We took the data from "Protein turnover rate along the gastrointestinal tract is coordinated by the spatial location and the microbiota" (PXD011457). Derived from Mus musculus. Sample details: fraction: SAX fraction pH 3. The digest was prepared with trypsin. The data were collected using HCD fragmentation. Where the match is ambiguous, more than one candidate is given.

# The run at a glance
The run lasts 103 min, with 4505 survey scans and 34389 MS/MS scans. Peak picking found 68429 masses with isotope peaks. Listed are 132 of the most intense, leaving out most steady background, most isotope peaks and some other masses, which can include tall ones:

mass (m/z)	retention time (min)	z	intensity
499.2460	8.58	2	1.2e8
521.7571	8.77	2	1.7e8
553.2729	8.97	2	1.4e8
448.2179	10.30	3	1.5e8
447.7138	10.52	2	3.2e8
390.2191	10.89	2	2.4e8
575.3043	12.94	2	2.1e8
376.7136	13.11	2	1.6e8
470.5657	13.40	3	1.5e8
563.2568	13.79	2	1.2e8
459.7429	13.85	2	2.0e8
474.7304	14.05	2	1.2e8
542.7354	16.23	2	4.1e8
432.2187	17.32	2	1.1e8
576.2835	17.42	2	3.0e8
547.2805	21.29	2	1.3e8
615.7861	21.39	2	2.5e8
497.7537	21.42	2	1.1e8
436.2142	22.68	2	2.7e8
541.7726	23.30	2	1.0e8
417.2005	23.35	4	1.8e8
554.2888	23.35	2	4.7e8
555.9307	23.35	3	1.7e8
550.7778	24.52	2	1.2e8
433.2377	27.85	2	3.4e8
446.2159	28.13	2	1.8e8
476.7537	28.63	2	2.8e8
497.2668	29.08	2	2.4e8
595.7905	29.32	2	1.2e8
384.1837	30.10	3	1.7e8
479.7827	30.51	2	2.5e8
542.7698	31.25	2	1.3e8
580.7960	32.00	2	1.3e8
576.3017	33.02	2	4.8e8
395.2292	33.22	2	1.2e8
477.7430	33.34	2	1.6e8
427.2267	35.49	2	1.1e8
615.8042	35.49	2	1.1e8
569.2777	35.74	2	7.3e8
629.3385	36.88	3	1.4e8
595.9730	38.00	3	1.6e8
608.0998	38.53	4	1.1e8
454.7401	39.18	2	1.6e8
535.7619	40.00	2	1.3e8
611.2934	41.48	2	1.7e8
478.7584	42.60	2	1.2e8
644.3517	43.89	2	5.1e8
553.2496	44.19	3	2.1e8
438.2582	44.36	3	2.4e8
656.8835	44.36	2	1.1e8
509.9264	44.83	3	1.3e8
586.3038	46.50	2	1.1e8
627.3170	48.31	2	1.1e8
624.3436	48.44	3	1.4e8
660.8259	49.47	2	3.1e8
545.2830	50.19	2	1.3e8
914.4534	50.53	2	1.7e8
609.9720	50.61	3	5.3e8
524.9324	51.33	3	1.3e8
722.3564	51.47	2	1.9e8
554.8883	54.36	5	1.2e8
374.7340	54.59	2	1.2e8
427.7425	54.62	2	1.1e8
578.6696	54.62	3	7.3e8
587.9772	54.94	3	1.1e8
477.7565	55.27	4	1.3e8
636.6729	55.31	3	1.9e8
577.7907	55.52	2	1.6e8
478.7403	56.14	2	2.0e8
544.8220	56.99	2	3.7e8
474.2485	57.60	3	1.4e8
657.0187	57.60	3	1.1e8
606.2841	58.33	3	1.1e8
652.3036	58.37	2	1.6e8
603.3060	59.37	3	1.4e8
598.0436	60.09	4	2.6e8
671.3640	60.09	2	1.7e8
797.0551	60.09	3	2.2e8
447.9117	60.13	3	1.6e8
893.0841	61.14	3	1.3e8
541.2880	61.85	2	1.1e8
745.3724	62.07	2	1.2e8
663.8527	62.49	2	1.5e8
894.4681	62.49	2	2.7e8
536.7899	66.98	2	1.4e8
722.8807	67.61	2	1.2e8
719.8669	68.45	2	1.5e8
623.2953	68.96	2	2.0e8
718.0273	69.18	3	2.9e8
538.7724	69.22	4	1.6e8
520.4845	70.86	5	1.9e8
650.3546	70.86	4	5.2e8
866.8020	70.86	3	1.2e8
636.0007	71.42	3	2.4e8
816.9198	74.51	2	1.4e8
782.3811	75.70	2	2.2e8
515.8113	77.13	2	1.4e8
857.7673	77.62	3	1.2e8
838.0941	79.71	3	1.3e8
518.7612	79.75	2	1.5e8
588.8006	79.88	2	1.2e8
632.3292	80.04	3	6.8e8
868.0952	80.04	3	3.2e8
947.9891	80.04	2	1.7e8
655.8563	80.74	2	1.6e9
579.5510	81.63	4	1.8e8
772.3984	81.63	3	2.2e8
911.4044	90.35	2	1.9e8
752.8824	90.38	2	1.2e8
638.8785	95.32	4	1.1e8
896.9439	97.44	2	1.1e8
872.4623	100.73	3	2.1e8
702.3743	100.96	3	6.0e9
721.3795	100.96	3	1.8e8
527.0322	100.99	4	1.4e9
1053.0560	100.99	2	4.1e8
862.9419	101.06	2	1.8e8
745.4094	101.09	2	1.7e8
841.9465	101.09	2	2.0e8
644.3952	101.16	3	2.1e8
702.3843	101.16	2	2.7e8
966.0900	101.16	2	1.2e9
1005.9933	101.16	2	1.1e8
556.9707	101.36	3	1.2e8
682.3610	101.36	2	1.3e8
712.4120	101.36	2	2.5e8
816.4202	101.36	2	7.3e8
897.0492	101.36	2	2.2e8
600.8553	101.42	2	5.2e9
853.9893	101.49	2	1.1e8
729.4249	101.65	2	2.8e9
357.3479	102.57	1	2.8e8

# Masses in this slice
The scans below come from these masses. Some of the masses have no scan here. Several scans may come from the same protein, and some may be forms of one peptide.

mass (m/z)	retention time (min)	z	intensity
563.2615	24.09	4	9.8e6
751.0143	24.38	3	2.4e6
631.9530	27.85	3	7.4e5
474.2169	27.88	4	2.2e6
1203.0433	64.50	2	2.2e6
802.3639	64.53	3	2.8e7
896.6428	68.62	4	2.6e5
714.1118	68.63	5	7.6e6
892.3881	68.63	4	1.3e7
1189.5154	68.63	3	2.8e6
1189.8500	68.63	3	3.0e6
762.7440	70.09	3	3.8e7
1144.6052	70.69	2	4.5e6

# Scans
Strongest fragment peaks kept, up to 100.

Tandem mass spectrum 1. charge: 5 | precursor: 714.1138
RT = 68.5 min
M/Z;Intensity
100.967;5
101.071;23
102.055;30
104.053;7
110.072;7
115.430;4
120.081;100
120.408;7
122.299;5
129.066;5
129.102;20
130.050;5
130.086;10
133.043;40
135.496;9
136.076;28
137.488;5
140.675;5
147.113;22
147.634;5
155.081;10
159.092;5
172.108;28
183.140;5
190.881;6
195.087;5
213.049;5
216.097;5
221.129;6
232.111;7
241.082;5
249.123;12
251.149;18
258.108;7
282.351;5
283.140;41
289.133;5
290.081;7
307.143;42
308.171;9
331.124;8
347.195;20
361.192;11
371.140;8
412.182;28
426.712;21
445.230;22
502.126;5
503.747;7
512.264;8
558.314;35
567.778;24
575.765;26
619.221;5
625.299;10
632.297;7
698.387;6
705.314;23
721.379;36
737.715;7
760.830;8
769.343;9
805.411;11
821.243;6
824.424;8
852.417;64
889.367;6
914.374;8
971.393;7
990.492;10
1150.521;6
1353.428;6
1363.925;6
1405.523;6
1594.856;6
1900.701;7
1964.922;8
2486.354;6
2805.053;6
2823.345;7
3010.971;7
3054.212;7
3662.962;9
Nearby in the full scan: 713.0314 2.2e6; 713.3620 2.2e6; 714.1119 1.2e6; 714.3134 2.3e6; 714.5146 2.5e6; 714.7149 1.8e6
Assignments: 147.11 y1, 307.14 y2, 805.41 y6, 990.49 y8, 1150.52 y9, 575.77 y9^2, 625.30 y10^2, 705.31 y11^2, 769.34 y12^2, 971.39 y15^2, 251.15 b2, 308.17 b3, 445.23 b4, 558.31 b5, 721.38 b6, 361.19 b6^2, 852.42 b7, 426.71 b7^2, 503.75 b9^2, 567.78 b10^2, 632.30 b11^2, 129.10 y1-H2O, 130.09 y1-NH3, 289.13 y2-H2O, 760.83 y12-NH3^2, 824.42 a7, 129.07 AG internal, 155.08 PG internal, 195.09 HG internal, 216.10 TN internal, 221.13 FT-CO internal, 249.12 FT internal, 258.11 QE internal, 283.14 PGQ internal, 290.08 C(+57.02)E internal, 331.12 TND internal, 412.18 PGQE internal, 101.07 imm Q, 102.06 imm E, 104.05 imm M, 110.07 imm H, 120.08 imm F, 133.04 imm C(cam), 136.08 imm Y, 159.09 imm W
Leading candidate: LHGHLYMPGQEFTNDC(+57.02)EQC(+57.02)VC(+57.02)NAGRWVC(+57.02)K [very strong]
Protein: Mucin-2 (Muc2, Q80Z19)

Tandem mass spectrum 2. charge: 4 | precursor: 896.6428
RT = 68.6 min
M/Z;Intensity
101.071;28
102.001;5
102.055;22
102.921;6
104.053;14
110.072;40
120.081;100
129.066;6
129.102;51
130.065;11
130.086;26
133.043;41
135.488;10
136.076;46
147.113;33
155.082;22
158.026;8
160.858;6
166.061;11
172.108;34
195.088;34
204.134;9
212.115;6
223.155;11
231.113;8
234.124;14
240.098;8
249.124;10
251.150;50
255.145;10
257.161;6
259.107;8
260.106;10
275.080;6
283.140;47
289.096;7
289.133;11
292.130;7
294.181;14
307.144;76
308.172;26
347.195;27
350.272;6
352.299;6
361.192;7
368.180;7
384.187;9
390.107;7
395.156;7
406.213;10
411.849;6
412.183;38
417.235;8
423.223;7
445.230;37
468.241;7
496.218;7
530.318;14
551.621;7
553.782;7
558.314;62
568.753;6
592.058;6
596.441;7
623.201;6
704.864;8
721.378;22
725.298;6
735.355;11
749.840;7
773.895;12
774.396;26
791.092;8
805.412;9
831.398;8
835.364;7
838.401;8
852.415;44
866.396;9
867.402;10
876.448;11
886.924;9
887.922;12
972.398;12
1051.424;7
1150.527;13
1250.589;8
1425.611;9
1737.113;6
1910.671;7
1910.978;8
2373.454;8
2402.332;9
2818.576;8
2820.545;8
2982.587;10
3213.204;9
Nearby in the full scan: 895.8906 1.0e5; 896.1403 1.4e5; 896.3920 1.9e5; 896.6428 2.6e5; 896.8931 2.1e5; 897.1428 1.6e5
Assignments: 147.11 y1, 307.14 y2, 406.21 y3, 805.41 y6, 876.45 y7, 251.15 b2, 308.17 b3, 445.23 b4, 558.31 b5, 721.38 b6, 361.19 b6^2, 852.42 b7, 384.19 b10^3, 129.10 y1-H2O, 130.09 y1-NH3, 289.13 y2-H2O, 223.16 a2, 417.24 a4, 530.32 a5, 129.07 AG internal, 195.09 HG internal, 231.11 FT-H2O internal, 249.12 FT internal, 260.11 C(+57.02)V internal, 275.08 C(+57.02)N internal, 289.10 QC(+57.02) internal, 390.11 NDC(+57.02) internal, 101.07 imm Q, 102.06 imm E, 104.05 imm M, 110.07 imm H, 120.08 imm F, 133.04 imm C(cam), 136.08 imm Y
Leading candidate: LHGHLYMP(+15.99)GQEFTNDC(+57.02)EQC(+57.02)VC(+57.02)NAGRWVC(+57.02)K with an M+1 precursor [strong]
Protein: Mucin-2 (Muc2, Q80Z19)

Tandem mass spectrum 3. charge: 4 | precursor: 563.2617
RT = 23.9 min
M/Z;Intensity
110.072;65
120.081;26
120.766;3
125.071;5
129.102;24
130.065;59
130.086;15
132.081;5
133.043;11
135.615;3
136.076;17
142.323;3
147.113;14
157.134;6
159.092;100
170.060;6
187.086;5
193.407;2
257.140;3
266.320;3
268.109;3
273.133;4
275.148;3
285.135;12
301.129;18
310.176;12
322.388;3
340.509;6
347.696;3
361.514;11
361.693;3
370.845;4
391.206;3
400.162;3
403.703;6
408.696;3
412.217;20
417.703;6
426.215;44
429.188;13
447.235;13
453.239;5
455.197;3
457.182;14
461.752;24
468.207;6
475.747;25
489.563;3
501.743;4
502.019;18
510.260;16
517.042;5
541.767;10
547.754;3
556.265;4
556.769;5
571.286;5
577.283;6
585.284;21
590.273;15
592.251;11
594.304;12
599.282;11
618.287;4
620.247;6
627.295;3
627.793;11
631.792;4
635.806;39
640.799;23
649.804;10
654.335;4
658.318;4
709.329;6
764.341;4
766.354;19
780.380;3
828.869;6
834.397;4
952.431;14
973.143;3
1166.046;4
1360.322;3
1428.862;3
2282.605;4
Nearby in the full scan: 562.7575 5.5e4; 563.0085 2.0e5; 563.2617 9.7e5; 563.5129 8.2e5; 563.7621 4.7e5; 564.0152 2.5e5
Assignments: 147.11 y1, 310.18 y2, 447.24 y3, 594.30 y4, 709.33 y5, 766.35 y6, 952.43 y7, 426.22 b7^2, 475.75 b8^2, 370.85 b9^3, 599.28 b10^2, 649.80 b11^2, 828.87 b14^2, 129.10 y1-H2O, 130.09 y1-NH3, 577.28 y4-NH3, 468.21 y7-NH3^2, 834.40 b7-NH3, 417.70 b7-NH3^2, 590.27 b10-H2O^2, 640.80 b11-H2O^2, 257.14 FH-CO internal, 273.13 HY-CO internal, 285.14 FH internal, 301.13 HY internal, 400.16 DFH internal, 457.18 GDFH internal, 110.07 imm H, 120.08 imm F, 133.04 imm C(cam), 136.08 imm Y, 159.09 imm W
Leading candidate: EARSRNHVC(+57.02)STWGDFHYK [very strong]
Protein: Mucin-2 (Muc2, Q80Z19)

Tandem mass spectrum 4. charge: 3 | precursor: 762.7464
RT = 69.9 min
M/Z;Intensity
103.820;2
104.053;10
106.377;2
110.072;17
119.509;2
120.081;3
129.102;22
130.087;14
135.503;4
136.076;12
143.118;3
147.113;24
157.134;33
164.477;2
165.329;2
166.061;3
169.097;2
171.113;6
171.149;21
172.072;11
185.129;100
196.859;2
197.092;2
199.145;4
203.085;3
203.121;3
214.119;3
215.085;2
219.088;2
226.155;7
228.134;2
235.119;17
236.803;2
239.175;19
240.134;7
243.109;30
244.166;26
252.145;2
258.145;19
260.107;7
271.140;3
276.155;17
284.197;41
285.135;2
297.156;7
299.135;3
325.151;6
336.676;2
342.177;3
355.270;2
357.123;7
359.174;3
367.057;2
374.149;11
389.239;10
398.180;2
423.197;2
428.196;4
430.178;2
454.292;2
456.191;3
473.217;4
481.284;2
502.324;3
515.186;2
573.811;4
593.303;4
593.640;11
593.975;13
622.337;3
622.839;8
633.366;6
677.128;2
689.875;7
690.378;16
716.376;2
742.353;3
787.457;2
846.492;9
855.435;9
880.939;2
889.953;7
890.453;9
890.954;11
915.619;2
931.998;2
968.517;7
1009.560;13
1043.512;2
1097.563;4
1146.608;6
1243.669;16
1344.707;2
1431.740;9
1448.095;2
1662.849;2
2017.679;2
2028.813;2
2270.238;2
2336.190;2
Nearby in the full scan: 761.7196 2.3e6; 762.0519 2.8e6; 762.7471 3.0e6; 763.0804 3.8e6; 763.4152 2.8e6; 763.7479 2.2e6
Assignments: 147.11 y1, 276.16 y2, 389.24 y3, 502.32 y4, 846.49 y8, 1009.56 y9, 1146.61 y10, 573.81 y10^2, 1243.67 y11, 622.34 y11^2, 1344.71 y12, 1431.74 y13, 716.38 y13^2, 185.13 b2, 284.20 b3, 129.10 y1-H2O, 130.09 y1-NH3, 258.15 y2-H2O, 157.13 a2, 143.12 AV-CO internal, 171.11 AV internal, 171.15 VV-CO internal, 172.07 NG internal, 199.15 VV internal, 203.09 AM internal, 214.12 VN internal, 235.12 PH internal, 243.11 NGA internal, 260.11 GAM internal, 271.14 VNG internal, 342.18 VNGA internal, 359.17 GAMV internal, 374.15 NGAM internal, 398.18 PHY internal, 423.20 STPH internal, 104.05 imm M, 110.07 imm H, 136.08 imm Y
Leading candidate: LAVVNGAMVSTPHYSSGLLIEK [very strong]
Protein: Mucin-2 (Muc2, Q80Z19)

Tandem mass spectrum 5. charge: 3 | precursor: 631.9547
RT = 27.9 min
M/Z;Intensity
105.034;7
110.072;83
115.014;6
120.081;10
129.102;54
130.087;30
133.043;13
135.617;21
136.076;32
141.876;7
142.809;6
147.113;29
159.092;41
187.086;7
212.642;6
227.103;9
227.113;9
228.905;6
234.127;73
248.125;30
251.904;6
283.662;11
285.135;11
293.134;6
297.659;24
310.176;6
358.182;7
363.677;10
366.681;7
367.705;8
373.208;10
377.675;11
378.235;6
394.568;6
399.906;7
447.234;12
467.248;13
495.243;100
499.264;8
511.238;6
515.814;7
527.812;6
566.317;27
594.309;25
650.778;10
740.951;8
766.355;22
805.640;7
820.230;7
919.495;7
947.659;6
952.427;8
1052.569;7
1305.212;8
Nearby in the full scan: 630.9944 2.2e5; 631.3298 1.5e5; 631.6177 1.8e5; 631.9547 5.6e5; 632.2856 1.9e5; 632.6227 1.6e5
Compared with scan 3, the neutral mass is about 356.18 Da lighter. Recurring here: scan 3's y1, y2, y3, y6 and y7. Shifted by that mass, divided by the ion's charge: scan 3's b7^2 to 248.13 (b4^2 here), b8^2 to 297.66 (b5^2 here), b14^2 to 650.78 (b11^2 here).
Assignments: 147.11 y1, 310.18 y2, 447.23 y3, 766.36 y6, 952.43 y7, 358.18 b3, 495.24 b4, 248.13 b4^2, 594.31 b5, 297.66 b5^2, 377.68 b6^2, 650.78 b11^2, 129.10 y1-H2O, 130.09 y1-NH3, 227.11 b2-NH3, 467.25 a4, 566.32 a5, 285.14 FH internal, 110.07 imm H, 120.08 imm F, 133.04 imm C(cam), 136.08 imm Y, 159.09 imm W
Leading candidate: SRNHVC(+57.02)STWGDFHYK [very strong]
Protein: Mucin-2 (Muc2, Q80Z19)

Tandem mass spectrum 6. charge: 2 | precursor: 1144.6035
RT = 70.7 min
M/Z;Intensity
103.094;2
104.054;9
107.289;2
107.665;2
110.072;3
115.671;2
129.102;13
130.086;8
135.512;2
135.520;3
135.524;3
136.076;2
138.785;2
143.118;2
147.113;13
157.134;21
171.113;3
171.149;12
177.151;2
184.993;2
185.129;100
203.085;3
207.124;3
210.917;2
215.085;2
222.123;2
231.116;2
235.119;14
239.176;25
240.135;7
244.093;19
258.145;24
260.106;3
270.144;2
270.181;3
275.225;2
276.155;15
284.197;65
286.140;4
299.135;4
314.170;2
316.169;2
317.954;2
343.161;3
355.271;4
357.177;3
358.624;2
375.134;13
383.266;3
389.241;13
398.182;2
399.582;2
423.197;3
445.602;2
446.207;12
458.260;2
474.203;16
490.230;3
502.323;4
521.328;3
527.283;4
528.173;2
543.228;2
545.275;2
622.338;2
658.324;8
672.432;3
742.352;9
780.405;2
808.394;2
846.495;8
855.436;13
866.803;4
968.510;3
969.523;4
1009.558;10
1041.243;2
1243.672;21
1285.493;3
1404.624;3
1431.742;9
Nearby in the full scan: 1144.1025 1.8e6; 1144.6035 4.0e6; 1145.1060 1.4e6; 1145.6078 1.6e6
Assignments: 147.11 y1, 276.16 y2, 389.24 y3, 502.32 y4, 672.43 y6, 846.50 y8, 1009.56 y9, 1243.67 y11, 622.34 y11^2, 1431.74 y13, 185.13 b2, 284.20 b3, 383.27 b4, 808.39 b16^2, 129.10 y1-H2O, 130.09 y1-NH3, 258.15 y2-H2O, 157.13 a2, 355.27 a4, 143.12 AV-CO internal, 171.11 AV internal, 203.09 AM internal, 207.12 PH-CO internal, 231.12 MV internal, 235.12 PH internal, 244.09 N(+0.98)GA internal, 260.11 GAM internal, 270.18 AVV internal, 286.14 STP internal, 314.17 VVN(+0.98) internal, 343.16 VN(+0.98)GA internal, 375.13 N(+0.98)GAM internal, 398.18 PHY internal, 423.20 STPH internal, 104.05 imm M, 110.07 imm H, 136.08 imm Y
Leading candidate: LAVVN(+0.98)GAMVSTPHYSSGLLIEK with an M+1 precursor [strong]
Protein: Mucin-2 (Muc2, Q80Z19)

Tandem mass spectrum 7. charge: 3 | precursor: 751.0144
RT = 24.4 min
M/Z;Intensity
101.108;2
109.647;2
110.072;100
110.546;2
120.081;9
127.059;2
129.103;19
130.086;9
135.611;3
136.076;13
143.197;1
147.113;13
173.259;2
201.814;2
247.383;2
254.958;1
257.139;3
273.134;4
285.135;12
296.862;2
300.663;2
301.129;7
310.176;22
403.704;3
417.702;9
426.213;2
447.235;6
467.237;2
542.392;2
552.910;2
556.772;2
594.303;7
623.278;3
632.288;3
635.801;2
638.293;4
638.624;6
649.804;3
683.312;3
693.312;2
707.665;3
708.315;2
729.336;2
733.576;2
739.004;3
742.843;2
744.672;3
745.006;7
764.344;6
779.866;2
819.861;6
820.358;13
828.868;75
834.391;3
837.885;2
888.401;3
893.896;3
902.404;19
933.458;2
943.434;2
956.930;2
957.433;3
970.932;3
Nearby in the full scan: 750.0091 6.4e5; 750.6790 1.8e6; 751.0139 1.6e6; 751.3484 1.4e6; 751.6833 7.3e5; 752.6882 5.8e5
Assignments: 147.11 y1, 310.18 y2, 447.24 y3, 594.30 y4, 707.67 y17^3, 300.66 b5^2, 426.21 b7^2, 649.80 b11^2, 742.84 b12^2, 828.87 b14^2, 902.40 b15^2, 970.93 b16^2, 129.10 y1-H2O, 130.09 y1-NH3, 834.39 b7-NH3, 417.70 b7-NH3^2, 933.46 b8-NH3, 467.24 b8-NH3^2, 819.86 b14-H2O^2, 820.36 b14-NH3^2, 893.90 b15-NH3^2, 744.67 p-H2O^3, 745.01 p-NH3^3, 257.14 FH-CO internal, 273.13 HY-CO internal, 285.14 FH internal, 301.13 HY internal, 101.11 imm K, 110.07 imm H, 120.08 imm F, 136.08 imm Y
Leading candidate: EARSRNHVC(+57.02)STWGDFHYK with an M+1 precursor [strong]
Protein: Mucin-2 (Muc2, Q80Z19)

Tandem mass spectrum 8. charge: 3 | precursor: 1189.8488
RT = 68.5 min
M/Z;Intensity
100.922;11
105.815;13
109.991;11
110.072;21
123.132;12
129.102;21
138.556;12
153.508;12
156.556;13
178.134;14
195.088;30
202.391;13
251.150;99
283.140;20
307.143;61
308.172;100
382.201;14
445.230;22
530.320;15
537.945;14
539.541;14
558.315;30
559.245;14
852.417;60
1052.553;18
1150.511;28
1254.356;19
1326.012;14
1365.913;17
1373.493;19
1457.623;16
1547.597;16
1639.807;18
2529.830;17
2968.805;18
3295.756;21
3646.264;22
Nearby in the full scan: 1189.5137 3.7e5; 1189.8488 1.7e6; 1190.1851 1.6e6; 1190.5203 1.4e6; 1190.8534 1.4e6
Assignments: 307.14 y2, 251.15 b2, 308.17 b3, 445.23 b4, 558.32 b5, 852.42 b7, 129.10 y1-H2O, 530.32 a5, 195.09 HG internal, 283.14 PGQ internal, 110.07 imm H
Leading candidate: LHGHLYMPGQEFTNDC(+57.02)EQC(+57.02)VC(+57.02)NAGRWVC(+57.02)K with an M+1 precursor [strong]
Protein: Mucin-2 (Muc2, Q80Z19)

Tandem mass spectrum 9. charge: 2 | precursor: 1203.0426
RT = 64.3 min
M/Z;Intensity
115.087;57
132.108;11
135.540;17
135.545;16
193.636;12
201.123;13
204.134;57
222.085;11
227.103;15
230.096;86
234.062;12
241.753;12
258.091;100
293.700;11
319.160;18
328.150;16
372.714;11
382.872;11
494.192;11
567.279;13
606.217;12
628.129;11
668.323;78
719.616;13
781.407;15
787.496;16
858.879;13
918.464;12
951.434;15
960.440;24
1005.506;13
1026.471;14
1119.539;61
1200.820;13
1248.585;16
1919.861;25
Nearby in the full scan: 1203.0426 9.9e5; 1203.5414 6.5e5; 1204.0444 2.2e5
Assignments: 204.13 y2, 319.16 y3, 567.28 y5, 668.32 y6, 781.41 y7, 918.46 y8, 1005.51 y9, 1119.54 y11, 1248.59 y12, 1919.86 y18, 960.44 y18^2, 951.43 y18-H2O^2, 201.12 a2, 227.10 PE internal, 230.10 PC(+57.02)-CO internal, 258.09 PC(+57.02) internal, 328.15 PET internal
Leading candidate: DLPC(+57.02)PETC(+57.02)ALEGGSHITTFDGK [strong]
Protein: Mucin-2 (Muc2, Q80Z19)

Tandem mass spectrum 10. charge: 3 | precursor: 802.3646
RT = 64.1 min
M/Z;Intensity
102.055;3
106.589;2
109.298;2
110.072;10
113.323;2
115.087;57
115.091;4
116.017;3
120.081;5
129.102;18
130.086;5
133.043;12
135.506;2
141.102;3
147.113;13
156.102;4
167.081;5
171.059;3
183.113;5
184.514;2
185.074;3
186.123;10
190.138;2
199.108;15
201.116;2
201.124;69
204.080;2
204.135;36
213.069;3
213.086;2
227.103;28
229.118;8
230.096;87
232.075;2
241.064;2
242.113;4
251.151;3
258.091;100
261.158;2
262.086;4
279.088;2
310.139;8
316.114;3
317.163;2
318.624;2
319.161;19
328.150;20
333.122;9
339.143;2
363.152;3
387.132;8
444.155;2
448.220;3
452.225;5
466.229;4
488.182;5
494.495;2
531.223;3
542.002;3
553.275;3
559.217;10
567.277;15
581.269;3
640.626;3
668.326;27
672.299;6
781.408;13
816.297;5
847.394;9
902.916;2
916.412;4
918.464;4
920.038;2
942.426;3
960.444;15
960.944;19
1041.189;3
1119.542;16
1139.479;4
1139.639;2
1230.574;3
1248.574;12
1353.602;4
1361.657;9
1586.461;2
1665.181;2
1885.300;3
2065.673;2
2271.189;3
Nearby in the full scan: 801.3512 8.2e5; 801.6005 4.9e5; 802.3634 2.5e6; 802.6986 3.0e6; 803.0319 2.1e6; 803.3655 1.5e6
Same neutral mass as scan 9, in a different charge state and at about the same time. The peaks in common include that scan's y3, y5, y6, y7, y8, y11, y12 and y18^2.
Assignments: 147.11 y1, 204.14 y2, 319.16 y3, 466.23 y4, 567.28 y5, 668.33 y6, 781.41 y7, 918.46 y8, 1119.54 y11, 1248.57 y12, 1361.66 y13, 847.39 y16^2, 960.44 y18^2, 229.12 b2, 129.10 y1-H2O, 130.09 y1-NH3, 186.12 y2-H2O, 448.22 y4-H2O, 1230.57 y12-H2O, 902.92 y17-H2O^2, 1139.48 b10-H2O, 201.12 a2, 310.14 PET-H2O internal, 328.15 PET internal, 333.12 TC(+57.02)A internal, 339.14 GGSH internal, 387.13 C(+57.02)PE internal, 488.18 C(+57.02)PET internal, 559.22 PETC(+57.02)A internal, 672.30 PETC(+57.02)AL internal, 102.06 imm E, 110.07 imm H, 120.08 imm F, 133.04 imm C(cam), 960.94 y18^2 13C
Leading candidate: DLPC(+57.02)PETC(+57.02)ALEGGSHITTFDGK [very strong]
Protein: Mucin-2 (Muc2, Q80Z19)

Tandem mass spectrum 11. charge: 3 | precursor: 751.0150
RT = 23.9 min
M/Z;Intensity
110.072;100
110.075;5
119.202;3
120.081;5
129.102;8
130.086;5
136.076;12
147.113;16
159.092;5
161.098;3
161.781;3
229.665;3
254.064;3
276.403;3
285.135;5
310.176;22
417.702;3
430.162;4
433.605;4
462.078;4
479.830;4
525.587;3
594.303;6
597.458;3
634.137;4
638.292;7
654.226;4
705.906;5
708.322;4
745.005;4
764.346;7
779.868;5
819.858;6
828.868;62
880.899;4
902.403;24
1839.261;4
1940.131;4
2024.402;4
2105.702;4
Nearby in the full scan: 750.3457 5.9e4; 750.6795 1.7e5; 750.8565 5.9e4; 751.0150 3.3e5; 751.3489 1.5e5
Assignments: 147.11 y1, 310.18 y2, 594.30 y4, 828.87 b14^2, 902.40 b15^2, 129.10 y1-H2O, 130.09 y1-NH3, 417.70 b7-NH3^2, 819.86 b14-H2O^2, 745.01 p-NH3^3, 285.14 FH internal, 110.07 imm H, 120.08 imm F, 136.08 imm Y, 159.09 imm W
Leading candidate: EARSRNHVC(+57.02)STWGDFHYK with an M+1 precursor [weak]
Protein: Mucin-2 (Muc2, Q80Z19), if the peptide is right

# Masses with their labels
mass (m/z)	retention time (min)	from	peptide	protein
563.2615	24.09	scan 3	EARSRNHVC(+57.02)STWGDFHYK	Muc2
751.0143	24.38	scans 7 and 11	EARSRNHVC(+57.02)STWGDFHYK with an M+1 precursor	Muc2
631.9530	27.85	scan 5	SRNHVC(+57.02)STWGDFHYK	Muc2
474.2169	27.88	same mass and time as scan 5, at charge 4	SRNHVC(+57.02)STWGDFHYK	Muc2
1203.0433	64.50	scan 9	DLPC(+57.02)PETC(+57.02)ALEGGSHITTFDGK	Muc2
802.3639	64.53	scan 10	DLPC(+57.02)PETC(+57.02)ALEGGSHITTFDGK	Muc2
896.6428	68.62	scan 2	LHGHLYMP(+15.99)GQEFTNDC(+57.02)EQC(+57.02)VC(+57.02)NAGRWVC(+57.02)K with an M+1 precursor	Muc2
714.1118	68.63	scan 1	LHGHLYMPGQEFTNDC(+57.02)EQC(+57.02)VC(+57.02)NAGRWVC(+57.02)K	Muc2
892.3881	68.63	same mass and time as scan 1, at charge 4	LHGHLYMPGQEFTNDC(+57.02)EQC(+57.02)VC(+57.02)NAGRWVC(+57.02)K	Muc2
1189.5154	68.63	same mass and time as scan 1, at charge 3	LHGHLYMPGQEFTNDC(+57.02)EQC(+57.02)VC(+57.02)NAGRWVC(+57.02)K	Muc2
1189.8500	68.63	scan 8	LHGHLYMPGQEFTNDC(+57.02)EQC(+57.02)VC(+57.02)NAGRWVC(+57.02)K with an M+1 precursor	Muc2
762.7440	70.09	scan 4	LAVVNGAMVSTPHYSSGLLIEK	Muc2
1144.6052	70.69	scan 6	LAVVN(+0.98)GAMVSTPHYSSGLLIEK with an M+1 precursor	Muc2

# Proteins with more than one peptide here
- Scans 1, 2, 3, 4, 5, 6, 7, 8, 9 and 10: 5 peptides of Mucin-2 (Muc2, Q80Z19). These scans cover residues 26-43, 106-127 and 353-403 of its 4576 residues. Scan 11 may belong here too.